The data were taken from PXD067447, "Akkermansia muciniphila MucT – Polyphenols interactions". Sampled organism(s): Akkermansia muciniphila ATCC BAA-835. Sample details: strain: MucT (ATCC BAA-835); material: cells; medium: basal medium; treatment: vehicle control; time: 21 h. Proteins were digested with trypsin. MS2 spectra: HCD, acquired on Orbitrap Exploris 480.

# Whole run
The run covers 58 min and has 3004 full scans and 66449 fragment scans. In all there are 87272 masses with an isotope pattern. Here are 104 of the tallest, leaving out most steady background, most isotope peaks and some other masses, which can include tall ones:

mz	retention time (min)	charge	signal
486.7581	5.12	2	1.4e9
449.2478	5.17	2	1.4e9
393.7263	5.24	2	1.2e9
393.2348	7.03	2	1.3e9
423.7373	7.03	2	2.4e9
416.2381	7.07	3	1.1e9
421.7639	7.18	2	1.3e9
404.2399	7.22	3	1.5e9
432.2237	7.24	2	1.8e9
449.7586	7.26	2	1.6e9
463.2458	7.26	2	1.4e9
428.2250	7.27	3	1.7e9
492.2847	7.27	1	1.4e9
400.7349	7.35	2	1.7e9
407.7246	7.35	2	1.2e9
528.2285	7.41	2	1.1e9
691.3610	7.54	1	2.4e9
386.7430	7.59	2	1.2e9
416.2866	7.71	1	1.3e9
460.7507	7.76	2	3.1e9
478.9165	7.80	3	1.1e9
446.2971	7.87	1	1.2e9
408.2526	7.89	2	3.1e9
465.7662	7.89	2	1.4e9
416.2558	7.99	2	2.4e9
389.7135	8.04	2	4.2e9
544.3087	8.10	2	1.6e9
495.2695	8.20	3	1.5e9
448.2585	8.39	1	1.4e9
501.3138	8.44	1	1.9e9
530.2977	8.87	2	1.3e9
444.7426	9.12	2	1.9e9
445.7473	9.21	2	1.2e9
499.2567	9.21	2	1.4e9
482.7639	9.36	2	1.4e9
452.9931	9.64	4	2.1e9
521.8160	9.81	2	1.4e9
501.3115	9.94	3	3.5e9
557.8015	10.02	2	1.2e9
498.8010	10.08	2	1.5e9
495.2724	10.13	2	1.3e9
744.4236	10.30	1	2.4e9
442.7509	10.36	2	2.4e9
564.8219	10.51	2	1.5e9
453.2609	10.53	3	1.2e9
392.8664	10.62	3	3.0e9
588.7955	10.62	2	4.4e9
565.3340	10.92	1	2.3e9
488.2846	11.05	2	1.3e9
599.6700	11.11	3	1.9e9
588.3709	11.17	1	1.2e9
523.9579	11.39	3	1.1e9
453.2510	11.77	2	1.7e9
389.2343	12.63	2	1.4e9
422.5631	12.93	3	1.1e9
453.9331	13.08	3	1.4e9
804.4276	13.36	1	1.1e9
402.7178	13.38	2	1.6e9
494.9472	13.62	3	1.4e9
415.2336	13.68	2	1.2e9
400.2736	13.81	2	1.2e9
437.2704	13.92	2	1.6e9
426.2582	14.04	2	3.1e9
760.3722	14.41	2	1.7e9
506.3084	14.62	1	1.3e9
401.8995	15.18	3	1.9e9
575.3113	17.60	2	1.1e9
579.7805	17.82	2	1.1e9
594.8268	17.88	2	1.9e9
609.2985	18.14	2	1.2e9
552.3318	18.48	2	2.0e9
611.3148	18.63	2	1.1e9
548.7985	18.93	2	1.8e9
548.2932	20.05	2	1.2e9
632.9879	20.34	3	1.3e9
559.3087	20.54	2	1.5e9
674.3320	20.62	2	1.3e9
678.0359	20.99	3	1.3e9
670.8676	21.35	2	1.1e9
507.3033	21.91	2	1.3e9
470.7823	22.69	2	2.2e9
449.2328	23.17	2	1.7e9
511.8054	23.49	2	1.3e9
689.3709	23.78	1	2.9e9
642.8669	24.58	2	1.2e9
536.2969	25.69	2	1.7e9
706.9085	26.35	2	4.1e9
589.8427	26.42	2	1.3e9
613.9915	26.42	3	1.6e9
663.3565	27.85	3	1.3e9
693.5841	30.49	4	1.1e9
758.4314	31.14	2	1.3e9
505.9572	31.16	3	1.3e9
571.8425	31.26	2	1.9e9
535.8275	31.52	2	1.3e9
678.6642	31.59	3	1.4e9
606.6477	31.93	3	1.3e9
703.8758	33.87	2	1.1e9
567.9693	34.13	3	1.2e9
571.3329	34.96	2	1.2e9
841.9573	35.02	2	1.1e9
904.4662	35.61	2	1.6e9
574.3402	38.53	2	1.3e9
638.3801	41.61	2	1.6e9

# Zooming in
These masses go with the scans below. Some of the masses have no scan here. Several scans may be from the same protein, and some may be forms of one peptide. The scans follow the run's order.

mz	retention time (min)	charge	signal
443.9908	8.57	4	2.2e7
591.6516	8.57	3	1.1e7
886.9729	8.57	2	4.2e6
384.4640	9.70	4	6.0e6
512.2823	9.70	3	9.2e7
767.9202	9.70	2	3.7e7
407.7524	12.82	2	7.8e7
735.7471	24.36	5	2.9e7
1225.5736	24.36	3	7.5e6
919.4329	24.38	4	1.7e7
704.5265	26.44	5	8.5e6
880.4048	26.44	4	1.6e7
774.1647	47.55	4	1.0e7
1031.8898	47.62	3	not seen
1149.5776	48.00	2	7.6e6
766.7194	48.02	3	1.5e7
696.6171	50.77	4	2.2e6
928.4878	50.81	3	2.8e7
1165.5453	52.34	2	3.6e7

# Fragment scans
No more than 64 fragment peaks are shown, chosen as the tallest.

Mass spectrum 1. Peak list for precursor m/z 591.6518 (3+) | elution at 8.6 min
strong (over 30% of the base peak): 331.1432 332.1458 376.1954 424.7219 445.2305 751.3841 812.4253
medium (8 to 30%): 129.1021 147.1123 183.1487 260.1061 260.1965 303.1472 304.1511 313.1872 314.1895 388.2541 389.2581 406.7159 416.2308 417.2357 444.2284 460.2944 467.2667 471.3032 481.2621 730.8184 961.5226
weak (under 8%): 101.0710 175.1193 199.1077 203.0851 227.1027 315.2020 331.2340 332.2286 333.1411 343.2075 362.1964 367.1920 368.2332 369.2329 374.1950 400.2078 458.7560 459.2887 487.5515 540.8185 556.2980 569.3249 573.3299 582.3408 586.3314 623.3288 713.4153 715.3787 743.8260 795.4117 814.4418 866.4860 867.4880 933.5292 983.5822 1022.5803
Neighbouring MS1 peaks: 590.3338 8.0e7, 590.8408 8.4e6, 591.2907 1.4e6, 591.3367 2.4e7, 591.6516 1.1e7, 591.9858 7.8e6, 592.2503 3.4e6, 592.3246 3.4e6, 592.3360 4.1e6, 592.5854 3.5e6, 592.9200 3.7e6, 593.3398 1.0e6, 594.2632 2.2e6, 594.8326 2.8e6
Rank 1: THREVQPIPEDKPAR
ID confidence: 99%
Protein: RNA helicase (Amuc_0452, B2UNH8)
Identified fragments: imm(Q) = 101.0710, y1 = 175.1193, internal PE-CO = 199.1077, internal PE = 227.1027, y3 = 343.2075, b6-H2O++ = 367.1920, b6++ = 376.1954, y7++ = 406.7159, b7++ = 424.7219, y4 = 471.3032, b8++ = 481.2621, y5 = 586.3314, b5 = 623.3288, y6 = 715.3787, b6 = 751.3841, y7 = 812.4253, a8 = 933.5292, b8 = 961.5226

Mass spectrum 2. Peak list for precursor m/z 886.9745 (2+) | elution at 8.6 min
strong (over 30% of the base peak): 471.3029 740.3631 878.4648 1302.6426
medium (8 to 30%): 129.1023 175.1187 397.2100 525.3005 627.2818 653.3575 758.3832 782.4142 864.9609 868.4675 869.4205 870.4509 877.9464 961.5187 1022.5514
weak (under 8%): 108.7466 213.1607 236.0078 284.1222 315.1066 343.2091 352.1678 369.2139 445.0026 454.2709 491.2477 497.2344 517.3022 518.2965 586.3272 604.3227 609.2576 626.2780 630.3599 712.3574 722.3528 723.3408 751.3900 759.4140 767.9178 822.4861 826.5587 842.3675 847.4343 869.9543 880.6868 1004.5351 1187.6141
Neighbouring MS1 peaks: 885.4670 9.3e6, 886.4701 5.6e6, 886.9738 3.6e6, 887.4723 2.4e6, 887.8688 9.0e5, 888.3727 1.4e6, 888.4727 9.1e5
Same neutral mass as scan 1, in a different charge state and at about the same time. Recurring here: scan 1's b6, b8, y1, y3, y4 and y5.
Rank 1: THREVQPIPEDKPAR
ID confidence: 99%
Protein: RNA helicase (Amuc_0452, B2UNH8)
Identified fragments: y1 = 175.1187, y3 = 343.2091, y4 = 471.3029, y5 = 586.3272, b6 = 751.3900, y13++ = 767.9178, precursor-NH3++ = 878.4648, b8 = 961.5187, y9 = 1022.5514, b10 = 1187.6141, b11 = 1302.6426

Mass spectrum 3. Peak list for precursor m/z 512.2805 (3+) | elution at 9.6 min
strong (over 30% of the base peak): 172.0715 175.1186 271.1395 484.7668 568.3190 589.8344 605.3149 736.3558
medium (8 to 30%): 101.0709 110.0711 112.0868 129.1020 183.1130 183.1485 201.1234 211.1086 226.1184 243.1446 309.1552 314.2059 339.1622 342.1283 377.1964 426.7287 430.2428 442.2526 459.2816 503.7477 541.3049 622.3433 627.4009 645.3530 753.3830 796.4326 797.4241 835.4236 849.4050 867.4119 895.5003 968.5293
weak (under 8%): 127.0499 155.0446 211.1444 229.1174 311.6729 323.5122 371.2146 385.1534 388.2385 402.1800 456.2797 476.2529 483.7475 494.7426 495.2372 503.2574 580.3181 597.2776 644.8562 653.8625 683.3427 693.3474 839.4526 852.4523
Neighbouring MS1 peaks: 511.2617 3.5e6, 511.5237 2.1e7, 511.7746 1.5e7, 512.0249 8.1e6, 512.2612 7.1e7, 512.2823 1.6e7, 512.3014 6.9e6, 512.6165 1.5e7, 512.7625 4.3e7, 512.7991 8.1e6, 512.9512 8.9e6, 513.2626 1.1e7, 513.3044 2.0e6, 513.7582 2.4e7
Rank 1: EVQPIPEDKPARR
ID confidence: 90%
Protein: RNA helicase (Amuc_0452, B2UNH8)
Identified fragments: imm(Q) = 101.0709, imm(R-NH3) = 112.0868, y1 = 175.1186, a2 = 201.1234, b2-H2O = 211.1086, b2 = 229.1174, y5++ = 314.2059, b3-H2O = 339.1622, internal PED = 342.1283, y8-NH3++ = 476.2529, y8++ = 484.7668, y9++ = 541.3049, y10++ = 589.8344, y5 = 627.4009, y11-H2O++ = 644.8562, y11-NH3++ = 645.3530, y11++ = 653.8625, y8 = 968.5293
Probably mixed in: KVLDPAQPR, 2+, precursor 512.30. Ions: b4 = 456.2797, y5 = 568.3190, y6 = 683.3427, y7 = 796.4326, y8 = 895.5003

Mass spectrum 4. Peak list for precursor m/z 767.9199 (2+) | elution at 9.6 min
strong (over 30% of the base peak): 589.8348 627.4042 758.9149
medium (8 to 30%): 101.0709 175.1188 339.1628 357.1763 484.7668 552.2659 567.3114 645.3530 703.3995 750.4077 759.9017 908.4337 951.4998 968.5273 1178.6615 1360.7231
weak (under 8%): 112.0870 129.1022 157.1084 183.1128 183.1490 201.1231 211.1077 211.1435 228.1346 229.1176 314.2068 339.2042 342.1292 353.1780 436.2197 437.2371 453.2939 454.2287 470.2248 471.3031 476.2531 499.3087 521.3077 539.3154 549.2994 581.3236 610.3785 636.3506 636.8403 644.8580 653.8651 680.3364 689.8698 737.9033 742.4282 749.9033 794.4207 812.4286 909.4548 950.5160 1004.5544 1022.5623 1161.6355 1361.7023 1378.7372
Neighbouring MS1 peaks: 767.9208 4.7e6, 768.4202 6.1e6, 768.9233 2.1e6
The same neutral mass as scan 3, in a different charge state and at about the same time. Recurring here: scan 3's b2, y1, y5, y8, y8++, y10++ and y11++.
Rank 1: EVQPIPEDKPARR
ID confidence: 99%
Protein: RNA helicase (Amuc_0452, B2UNH8)
Identified fragments: imm(Q) = 101.0709, imm(R-NH3) = 112.0870, y1-H2O = 157.1084, y1 = 175.1188, internal PI-CO = 183.1490, a2 = 201.1231, b2-H2O = 211.1077, internal PI = 211.1435, internal VQ = 228.1346, b2 = 229.1176, b3-H2O = 339.1628, internal QPI = 339.2042, internal PED = 342.1292, b3 = 357.1763, b4-H2O = 436.2197, internal PIPE = 437.2371, internal KPAR = 453.2939, b4 = 454.2287, internal PEDK = 470.2248, y8-NH3++ = 476.2531, y8++ = 484.7668, y4 = 499.3087, a5 = 539.3154, b5-H2O = 549.2994, internal PIPED = 552.2659, b5 = 567.3114, y10-NH3++ = 581.3236, y10++ = 589.8348, y5-NH3 = 610.3785, y5 = 627.4042, y11-H2O++ = 644.8580, y11-NH3++ = 645.3530, y11++ = 653.8651, y12++ = 703.3995, y6 = 742.4282, precursor-H2O++ = 758.9149, b8 = 908.4337, y8-H2O = 950.5160, y8-NH3 = 951.4998, y8 = 968.5273, y10-NH3 = 1161.6355, y10 = 1178.6615, b12 = 1360.7231

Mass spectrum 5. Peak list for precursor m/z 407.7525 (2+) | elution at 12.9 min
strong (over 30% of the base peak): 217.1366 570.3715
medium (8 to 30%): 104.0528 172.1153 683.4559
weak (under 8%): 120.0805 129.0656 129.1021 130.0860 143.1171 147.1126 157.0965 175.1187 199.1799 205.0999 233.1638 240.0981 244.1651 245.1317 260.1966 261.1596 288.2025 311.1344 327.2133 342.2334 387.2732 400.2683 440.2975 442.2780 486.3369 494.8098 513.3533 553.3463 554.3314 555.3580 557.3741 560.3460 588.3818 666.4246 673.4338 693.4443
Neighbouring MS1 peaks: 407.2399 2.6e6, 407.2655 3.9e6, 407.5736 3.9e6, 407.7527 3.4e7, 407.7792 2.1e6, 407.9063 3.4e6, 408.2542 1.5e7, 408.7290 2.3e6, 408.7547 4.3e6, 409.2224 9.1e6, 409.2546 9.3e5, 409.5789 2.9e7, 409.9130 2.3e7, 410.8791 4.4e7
Rank 1: MIGLRPK
ID confidence: 99%
Protein: RNA helicase (Amuc_0452, B2UNH8)
Identified fragments: imm(M) = 104.0528, y1-H2O = 129.1021, y1-NH3 = 130.0860, y1 = 147.1126, a2 = 217.1366, y2 = 244.1651, b2 = 245.1317, internal GLR = 327.2133, y6++ = 342.2334, y3 = 400.2683, internal IGLR = 440.2975, y4 = 513.3533, y5-NH3 = 553.3463, y5 = 570.3715, y6-NH3 = 666.4246, y6 = 683.4559

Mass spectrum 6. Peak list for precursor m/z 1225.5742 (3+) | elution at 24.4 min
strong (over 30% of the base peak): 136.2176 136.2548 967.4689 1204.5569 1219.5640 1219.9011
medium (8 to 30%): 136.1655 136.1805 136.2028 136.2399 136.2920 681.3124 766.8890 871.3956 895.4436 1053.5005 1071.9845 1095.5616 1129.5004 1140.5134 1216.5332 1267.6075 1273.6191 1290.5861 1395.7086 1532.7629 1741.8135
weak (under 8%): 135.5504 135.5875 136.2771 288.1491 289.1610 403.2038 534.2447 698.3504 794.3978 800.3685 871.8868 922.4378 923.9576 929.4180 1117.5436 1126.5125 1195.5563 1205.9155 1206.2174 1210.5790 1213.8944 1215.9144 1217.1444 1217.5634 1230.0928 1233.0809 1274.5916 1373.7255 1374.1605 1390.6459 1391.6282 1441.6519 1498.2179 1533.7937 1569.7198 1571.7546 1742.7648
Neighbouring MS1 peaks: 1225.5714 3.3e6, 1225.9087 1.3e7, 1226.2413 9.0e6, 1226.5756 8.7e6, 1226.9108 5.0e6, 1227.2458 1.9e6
Rank 1: RMPQTGEEAESPQKGDSWQHKGDTVTLFMNGGR
ID confidence: 99%
Protein: RNA helicase (Amuc_0452, B2UNH8)
Identified fragments: b2 = 288.1491, y3 = 289.1610, y4 = 403.2038, y5 = 534.2447, y6 = 681.3124, y13++ = 698.3504, y14++ = 766.8890, y7 = 794.3978, b7 = 800.3685, b16++ = 871.3956, y8 = 895.4436, y16++ = 923.9576, b8 = 929.4180, y17++ = 967.4689, y19++ = 1053.5005, b19++ = 1071.9845, y10 = 1095.5616, y20++ = 1117.5436, b10 = 1129.5004, b20++ = 1140.5134, b21-H2O++ = 1195.5563, b21++ = 1204.5569, y11 = 1210.5790, b11 = 1216.5332, precursor-H2O+++ = 1219.5640, precursor-NH3+++ = 1219.9011, y22++ = 1230.0928, b22++ = 1233.0809, y12 = 1267.6075, y23++ = 1273.6191, b23++ = 1290.5861, b25++ = 1390.6459, y13 = 1395.7086, b13 = 1441.6519, y14 = 1532.7629, b14 = 1569.7198, b16 = 1741.8135

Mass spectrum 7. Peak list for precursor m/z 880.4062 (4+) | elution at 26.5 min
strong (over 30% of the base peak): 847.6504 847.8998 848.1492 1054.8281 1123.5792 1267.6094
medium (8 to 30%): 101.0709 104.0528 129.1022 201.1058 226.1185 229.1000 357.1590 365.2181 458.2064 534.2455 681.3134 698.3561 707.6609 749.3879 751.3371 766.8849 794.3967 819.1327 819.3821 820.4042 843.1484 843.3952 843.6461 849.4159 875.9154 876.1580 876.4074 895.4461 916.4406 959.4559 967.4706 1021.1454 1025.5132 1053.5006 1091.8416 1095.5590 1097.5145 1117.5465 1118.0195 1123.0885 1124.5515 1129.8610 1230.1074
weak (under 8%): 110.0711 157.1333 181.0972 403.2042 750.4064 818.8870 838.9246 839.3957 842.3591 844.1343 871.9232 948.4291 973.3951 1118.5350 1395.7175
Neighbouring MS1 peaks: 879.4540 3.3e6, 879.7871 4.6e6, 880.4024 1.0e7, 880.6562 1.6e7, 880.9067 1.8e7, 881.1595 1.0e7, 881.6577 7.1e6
Compared with scan 6, this peptide measures about 156.11 Da lighter. The peaks in common include scan 6's y12, y13, y13++, y14++, y17++, y19++, y20++ and y22++. Shifted by that mass: scan 6's b10 to 973.3951 (b9 here).
Rank 1: MPQTGEEAESPQKGDSWQHKGDTVTLFMNGGR
ID confidence: 99%
Protein: RNA helicase (Amuc_0452, B2UNH8)
Identified fragments: imm(Q) = 101.0709, imm(M) = 104.0528, imm(H) = 110.0711, a2 = 201.1058, internal PQ = 226.1185, b2 = 229.1000, b3 = 357.1590, y4 = 403.2042, b4 = 458.2064, y5 = 534.2455, y6 = 681.3134, y13++ = 698.3561, b20+++ = 751.3371, y14++ = 766.8849, y7 = 794.3967, y22+++ = 820.4042, b23+++ = 842.3591, y31++++ = 847.6504, y31++++ isotope = 847.8998, y31++++ 2nd isotope = 848.1492, y23+++ = 849.4159, precursor-H2O++++ = 875.9154, precursor-NH3++++ = 876.1580, precursor-NH3++++ isotope = 876.4074, y8 = 895.4461, y17++ = 967.4706, b9 = 973.3951, y28+++ = 1021.1454, y19++ = 1053.5006, y29+++ = 1054.8281, y10 = 1095.5590, y30+++ = 1097.5145, y20++ = 1117.5465, y31+++ = 1129.8610, y22++ = 1230.1074, y12 = 1267.6094, y13 = 1395.7175

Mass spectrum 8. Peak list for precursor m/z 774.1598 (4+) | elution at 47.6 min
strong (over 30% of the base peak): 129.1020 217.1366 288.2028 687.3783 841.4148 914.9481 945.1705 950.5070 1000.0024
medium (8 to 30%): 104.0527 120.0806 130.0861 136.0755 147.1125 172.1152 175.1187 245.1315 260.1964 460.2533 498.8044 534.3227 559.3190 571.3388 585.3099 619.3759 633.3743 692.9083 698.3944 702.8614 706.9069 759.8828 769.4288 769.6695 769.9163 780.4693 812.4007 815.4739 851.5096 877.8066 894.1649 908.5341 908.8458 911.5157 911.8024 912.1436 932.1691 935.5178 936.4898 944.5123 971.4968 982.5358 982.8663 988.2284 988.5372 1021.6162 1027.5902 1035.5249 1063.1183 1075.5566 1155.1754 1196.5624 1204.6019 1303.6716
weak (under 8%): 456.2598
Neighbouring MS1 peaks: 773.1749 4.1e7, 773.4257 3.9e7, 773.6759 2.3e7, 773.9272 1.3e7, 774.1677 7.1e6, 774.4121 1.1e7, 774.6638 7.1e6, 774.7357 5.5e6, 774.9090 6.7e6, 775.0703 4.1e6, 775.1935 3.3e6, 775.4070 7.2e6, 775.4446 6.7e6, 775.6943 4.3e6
Rank 1: MIGLRPKDIAGLFYNTVEMEKGAVGDIR
ID confidence: 99%
Protein: RNA helicase (Amuc_0452, B2UNH8)
Identified fragments: imm(M) = 104.0527, imm(F) = 120.0806, imm(Y) = 136.0755, y1 = 175.1187, a2 = 217.1366, b2 = 245.1315, y2 = 288.2028, b8++ = 456.2598, y4 = 460.2533, y5 = 559.3190, b5 = 571.3388, b12++ = 633.3743, y7 = 687.3783, b13-NH3++ = 698.3944, y13++ = 702.8614, b13++ = 706.9069, y14++ = 759.8828, y8 = 815.4739, y15++ = 841.4148, b8 = 911.5157, y16++ = 914.9481, y9 = 944.5123, y26+++ = 950.5070, y17++ = 971.4968, y18++ = 1000.0024, y19++ = 1035.5249, y10 = 1075.5566, y11 = 1204.6019, y12 = 1303.6716

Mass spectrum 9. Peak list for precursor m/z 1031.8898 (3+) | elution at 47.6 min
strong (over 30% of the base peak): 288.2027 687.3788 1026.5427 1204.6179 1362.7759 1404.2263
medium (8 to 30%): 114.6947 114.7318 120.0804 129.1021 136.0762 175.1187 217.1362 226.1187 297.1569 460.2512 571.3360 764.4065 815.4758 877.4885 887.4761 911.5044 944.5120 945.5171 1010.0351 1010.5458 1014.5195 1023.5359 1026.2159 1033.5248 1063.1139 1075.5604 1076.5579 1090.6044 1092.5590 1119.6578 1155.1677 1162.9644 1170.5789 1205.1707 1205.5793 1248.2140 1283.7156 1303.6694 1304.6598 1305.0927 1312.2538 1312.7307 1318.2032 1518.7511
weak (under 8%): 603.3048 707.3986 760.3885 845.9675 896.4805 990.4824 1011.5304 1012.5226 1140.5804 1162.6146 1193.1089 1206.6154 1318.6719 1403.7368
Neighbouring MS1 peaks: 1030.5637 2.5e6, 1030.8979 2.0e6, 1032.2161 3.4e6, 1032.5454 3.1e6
The same neutral mass as scan 8, at another charge and at about the same time. The peaks in common include that scan's y2, y4, y7, y8, y9, y10, y11 and y12.
Rank 1: MIGLRPKDIAGLFYNTVEMEKGAVGDIR
ID confidence: 90%
Protein: RNA helicase (Amuc_0452, B2UNH8)
Identified fragments: imm(F) = 120.0804, imm(Y) = 136.0762, y1 = 175.1187, a2 = 217.1362, y2 = 288.2027, y4 = 460.2512, b5 = 571.3360, y7 = 687.3788, y8 = 815.4758, b16-NH3++ = 887.4761, b8 = 911.5044, y9 = 944.5120, b17++ = 945.5171, b18++ = 1010.0351, b18++ isotope = 1010.5458, precursor-NH3+++ = 1026.2159, precursor-NH3+++ isotope = 1026.5427, y10 = 1075.5604, y10 isotope = 1076.5579, y21-H2O++ = 1140.5804, y11 = 1204.6179, y12 = 1303.6694, b26++ = 1403.7368, y14 = 1518.7511

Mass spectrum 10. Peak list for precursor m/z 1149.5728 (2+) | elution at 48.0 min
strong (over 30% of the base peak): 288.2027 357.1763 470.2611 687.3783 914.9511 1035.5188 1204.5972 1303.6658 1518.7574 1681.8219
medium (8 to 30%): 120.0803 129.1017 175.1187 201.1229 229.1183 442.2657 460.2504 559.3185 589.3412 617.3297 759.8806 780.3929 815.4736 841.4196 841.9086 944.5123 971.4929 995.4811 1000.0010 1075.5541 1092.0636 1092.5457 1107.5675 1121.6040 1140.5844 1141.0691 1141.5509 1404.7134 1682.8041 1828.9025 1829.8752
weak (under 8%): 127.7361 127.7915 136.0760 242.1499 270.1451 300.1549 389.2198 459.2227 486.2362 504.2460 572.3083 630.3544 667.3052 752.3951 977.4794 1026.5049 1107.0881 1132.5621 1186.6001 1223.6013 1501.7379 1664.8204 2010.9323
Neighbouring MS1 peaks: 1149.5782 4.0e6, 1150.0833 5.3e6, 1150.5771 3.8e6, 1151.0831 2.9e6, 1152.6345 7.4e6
Against scan 8, the neutral mass is about 795.48 Da lighter. Shared peaks include scan 8's y11, y12, y14++, y15++, y16++, y17++, y18++ and y19++.
Rank 1: DIAGLFYNTVEMEKGAVGDIR
ID confidence: 99%
Protein: RNA helicase (Amuc_0452, B2UNH8)
Identified fragments: imm(F) = 120.0803, imm(Y) = 136.0760, y1 = 175.1187, a2 = 201.1229, b2 = 229.1183, internal IAG = 242.1499, y2 = 288.2027, b3 = 300.1549, b4 = 357.1763, internal AGLF = 389.2198, a5 = 442.2657, y4 = 460.2504, b5 = 470.2611, y5 = 559.3185, b6 = 617.3297, y6 = 630.3544, y7 = 687.3783, a7 = 752.3951, y14++ = 759.8806, b7 = 780.3929, y8 = 815.4736, y15++ = 841.4196, y16++ = 914.9511, y9 = 944.5123, y17++ = 971.4929, b9-H2O = 977.4794, b9 = 995.4811, y18++ = 1000.0010, y19-H2O++ = 1026.5049, y19++ = 1035.5188, y10 = 1075.5541, y20++ = 1092.0636, precursor-NH3++ = 1141.0691, y11 = 1204.5972, b11 = 1223.6013, y12 = 1303.6658, y13 = 1404.7134, y14-NH3 = 1501.7379, y14 = 1518.7574, y15 = 1681.8219, y16 = 1828.9025, b19 = 2010.9323

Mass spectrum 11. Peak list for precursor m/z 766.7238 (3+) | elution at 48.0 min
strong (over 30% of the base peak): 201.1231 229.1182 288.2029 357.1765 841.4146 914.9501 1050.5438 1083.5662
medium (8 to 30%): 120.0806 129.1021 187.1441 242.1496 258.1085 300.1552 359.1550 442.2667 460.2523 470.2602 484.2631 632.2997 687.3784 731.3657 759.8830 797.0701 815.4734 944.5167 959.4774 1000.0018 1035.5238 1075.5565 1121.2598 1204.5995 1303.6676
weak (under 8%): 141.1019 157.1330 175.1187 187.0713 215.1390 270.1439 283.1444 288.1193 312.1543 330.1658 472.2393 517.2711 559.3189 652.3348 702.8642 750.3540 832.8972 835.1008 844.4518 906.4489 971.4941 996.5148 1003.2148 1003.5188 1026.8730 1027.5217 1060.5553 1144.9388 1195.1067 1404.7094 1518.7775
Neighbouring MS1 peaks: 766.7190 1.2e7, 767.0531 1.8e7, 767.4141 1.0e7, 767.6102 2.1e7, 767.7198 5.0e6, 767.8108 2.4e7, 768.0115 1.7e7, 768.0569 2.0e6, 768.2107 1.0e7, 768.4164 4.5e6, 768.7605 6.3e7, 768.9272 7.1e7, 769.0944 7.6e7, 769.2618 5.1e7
Same neutral mass as scan 10, at another charge and at about the same time. Shared peaks include scan 10's y12, y13, y14++, y15++, y16++, y17++, y18++ and y19++.
Rank 1: DIAGLFYNTVEMEKGAVGDIR
ID confidence: 99%
Protein: RNA helicase (Amuc_0452, B2UNH8)
Identified fragments: imm(F) = 120.0806, y1 = 175.1187, a2 = 201.1231, b2 = 229.1182, internal IAG = 242.1496, y2 = 288.2029, b3 = 300.1552, b4 = 357.1765, a5 = 442.2667, y4 = 460.2523, b5 = 470.2602, y5 = 559.3189, y12++ = 652.3348, y7 = 687.3784, y13++ = 702.8642, y14++ = 759.8830, y8 = 815.4734, y15-NH3++ = 832.8972, y15++ = 841.4146, y16++ = 914.9501, y9 = 944.5167, y17++ = 971.4941, y18++ = 1000.0018, y19++ = 1035.5238, y10 = 1075.5565, y11 = 1204.5995, y12 = 1303.6676, y13 = 1404.7094
Probably mixed in: ITDAAIVAAATLSDRYISDRFLPDKAVDLVDEAAAR, 5+, precursor 767.41. Ions: b2 = 215.1390, b3 = 330.1658, b5 = 472.2393, y5 = 517.2711, y6 = 632.2997, y7 = 731.3657, y8 = 844.4518, y9 = 959.4774

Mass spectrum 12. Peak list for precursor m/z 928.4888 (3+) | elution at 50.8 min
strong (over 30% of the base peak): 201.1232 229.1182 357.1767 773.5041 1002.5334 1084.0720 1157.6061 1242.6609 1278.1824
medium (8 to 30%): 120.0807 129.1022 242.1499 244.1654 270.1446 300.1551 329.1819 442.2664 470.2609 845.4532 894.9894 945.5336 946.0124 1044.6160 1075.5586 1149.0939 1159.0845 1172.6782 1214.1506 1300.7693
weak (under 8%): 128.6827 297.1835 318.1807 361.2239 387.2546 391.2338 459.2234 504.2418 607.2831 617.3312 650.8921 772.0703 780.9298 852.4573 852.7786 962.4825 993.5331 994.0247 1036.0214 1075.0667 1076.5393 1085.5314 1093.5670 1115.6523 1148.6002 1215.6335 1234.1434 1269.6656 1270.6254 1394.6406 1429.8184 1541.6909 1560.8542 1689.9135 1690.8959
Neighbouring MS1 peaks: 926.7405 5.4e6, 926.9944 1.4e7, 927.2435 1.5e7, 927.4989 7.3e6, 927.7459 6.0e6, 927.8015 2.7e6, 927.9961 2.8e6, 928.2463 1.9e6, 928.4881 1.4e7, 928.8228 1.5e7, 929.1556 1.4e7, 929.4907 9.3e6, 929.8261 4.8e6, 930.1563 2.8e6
Compared with scan 11, the neutral mass is about 485.30 Da heavier. Shared peaks include that scan's b2, b3, b4 and b5. Moved by the same mass: scan 11's y2 to 773.5041 (y6 here), y5 to 1044.6160 (y9 here), y7 to 1172.6782 (y11 here), y8 to 1300.7693 (y12 here), y9 to 1429.8184 (y13 here).
Rank 1: DIAGLFYNTVEMEKGAVGDIRIFPK
ID confidence: 99%
Protein: RNA helicase (Amuc_0452, B2UNH8)
Identified fragments: imm(F) = 120.0807, y1-H2O = 129.1022, a2 = 201.1232, b2 = 229.1182, internal IAG = 242.1499, y2 = 244.1654, b3 = 300.1551, internal GLF = 318.1807, a4 = 329.1819, b4 = 357.1767, y6++ = 387.2546, y3 = 391.2338, a5 = 442.2664, b5 = 470.2609, b6 = 617.3312, y12++ = 650.8921, y6 = 773.5041, y14++ = 780.9298, y15++ = 845.4532, y16++ = 894.9894, y18-H2O++ = 993.5331, y18-NH3++ = 994.0247, y18++ = 1002.5334, y9 = 1044.6160, y19-H2O++ = 1075.0667, y19-NH3++ = 1075.5586, b10-H2O = 1076.5393, y19++ = 1084.0720, y10 = 1115.6523, y20-H2O++ = 1148.6002, y20-NH3++ = 1149.0939, y20++ = 1157.6061, y11 = 1172.6782, y21++ = 1214.1506, y22-NH3++ = 1234.1434, y22++ = 1242.6609, y23-NH3++ = 1269.6656, y23++ = 1278.1824, y12 = 1300.7693, y13 = 1429.8184, y14 = 1560.8542, y15 = 1689.9135

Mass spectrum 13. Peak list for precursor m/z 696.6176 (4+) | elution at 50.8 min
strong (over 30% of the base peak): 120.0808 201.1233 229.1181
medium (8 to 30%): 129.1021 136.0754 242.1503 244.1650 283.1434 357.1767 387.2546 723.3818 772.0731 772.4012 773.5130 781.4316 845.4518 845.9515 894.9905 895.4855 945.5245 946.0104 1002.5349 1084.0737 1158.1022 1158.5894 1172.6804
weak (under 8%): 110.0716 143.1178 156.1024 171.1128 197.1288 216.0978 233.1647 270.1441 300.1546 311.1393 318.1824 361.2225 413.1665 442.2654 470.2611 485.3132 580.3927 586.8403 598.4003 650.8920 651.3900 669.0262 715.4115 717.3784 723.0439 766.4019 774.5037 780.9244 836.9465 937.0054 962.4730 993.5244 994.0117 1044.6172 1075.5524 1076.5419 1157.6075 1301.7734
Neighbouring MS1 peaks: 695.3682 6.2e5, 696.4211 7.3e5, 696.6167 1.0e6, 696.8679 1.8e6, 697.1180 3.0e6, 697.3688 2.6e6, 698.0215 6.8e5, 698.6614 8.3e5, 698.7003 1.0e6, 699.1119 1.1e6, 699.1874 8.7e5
The same neutral mass as scan 12, in a different charge state and at about the same time. Recurring here: that scan's y11, y12++, y14++, y15++, y16++, y18++, y19++ and y20++.
Rank 1: DIAGLFYNTVEMEKGAVGDIRIFPK
ID confidence: 99%
Protein: RNA helicase (Amuc_0452, B2UNH8)
Identified fragments: imm(F) = 120.0808, y1-H2O = 129.1021, imm(Y) = 136.0754, internal GL-CO = 143.1178, internal GL = 171.1128, a2 = 201.1233, internal NT = 216.0978, b2 = 229.1181, internal IAG = 242.1503, y2 = 244.1650, internal FY-CO = 283.1434, b3 = 300.1546, internal FY = 311.1393, internal GLF = 318.1824, b4 = 357.1767, y6++ = 387.2546, a5 = 442.2654, b5 = 470.2611, y11++ = 586.8403, y12++ = 650.8920, y12++ isotope = 651.3900, y13++ = 715.4115, y19+++ = 723.0439, y19+++ isotope = 723.3818, y20+++ = 772.0731, y20+++ isotope = 772.4012, y6 = 773.5130, y14++ = 780.9244, y14++ isotope = 781.4316, y15-NH3++ = 836.9465, y15++ = 845.4518, y15++ isotope = 845.9515, y16++ = 894.9905, y16++ isotope = 895.4855, y17-NH3++ = 937.0054, y17++ = 945.5245, y18-H2O++ = 993.5244, y18-NH3++ = 994.0117, y18++ = 1002.5349, y9 = 1044.6172, y19-NH3++ = 1075.5524, b10-H2O = 1076.5419, y19++ = 1084.0737, y20++ = 1157.6075, y20++ isotope = 1158.1022, y11 = 1172.6804

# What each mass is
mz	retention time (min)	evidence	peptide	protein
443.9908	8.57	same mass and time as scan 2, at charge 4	THREVQPIPEDKPAR	RNA helicase (B2UNH8)
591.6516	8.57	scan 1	THREVQPIPEDKPAR	RNA helicase (B2UNH8)
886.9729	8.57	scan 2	THREVQPIPEDKPAR	RNA helicase (B2UNH8)
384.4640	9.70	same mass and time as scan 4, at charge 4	EVQPIPEDKPARR	RNA helicase (B2UNH8)
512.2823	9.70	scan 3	EVQPIPEDKPARR	RNA helicase (B2UNH8)
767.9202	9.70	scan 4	EVQPIPEDKPARR	RNA helicase (B2UNH8)
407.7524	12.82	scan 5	MIGLRPK	RNA helicase (B2UNH8)
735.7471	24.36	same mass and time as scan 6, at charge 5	RMPQTGEEAESPQKGDSWQHKGDTVTLFMNGGR	RNA helicase (B2UNH8)
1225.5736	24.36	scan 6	RMPQTGEEAESPQKGDSWQHKGDTVTLFMNGGR	RNA helicase (B2UNH8)
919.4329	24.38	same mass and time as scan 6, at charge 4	RMPQTGEEAESPQKGDSWQHKGDTVTLFMNGGR	RNA helicase (B2UNH8)
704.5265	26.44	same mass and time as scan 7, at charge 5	MPQTGEEAESPQKGDSWQHKGDTVTLFMNGGR	RNA helicase (B2UNH8)
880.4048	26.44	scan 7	MPQTGEEAESPQKGDSWQHKGDTVTLFMNGGR	RNA helicase (B2UNH8)
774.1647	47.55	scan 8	MIGLRPKDIAGLFYNTVEMEKGAVGDIR	RNA helicase (B2UNH8)
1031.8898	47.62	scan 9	MIGLRPKDIAGLFYNTVEMEKGAVGDIR	RNA helicase (B2UNH8)
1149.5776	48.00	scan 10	DIAGLFYNTVEMEKGAVGDIR	RNA helicase (B2UNH8)
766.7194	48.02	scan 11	DIAGLFYNTVEMEKGAVGDIR	RNA helicase (B2UNH8)
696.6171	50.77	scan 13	DIAGLFYNTVEMEKGAVGDIRIFPK	RNA helicase (B2UNH8)
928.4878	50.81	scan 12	DIAGLFYNTVEMEKGAVGDIRIFPK	RNA helicase (B2UNH8)
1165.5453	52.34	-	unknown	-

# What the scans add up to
- Scans 1, 2, 3, 4, 5, 6, 7, 8, 9, 10, 11, 12 and 13: 8 peptides of RNA helicase (Amuc_0452, B2UNH8). These scans cover residues 426-441 and 444-508 of its 604 residues.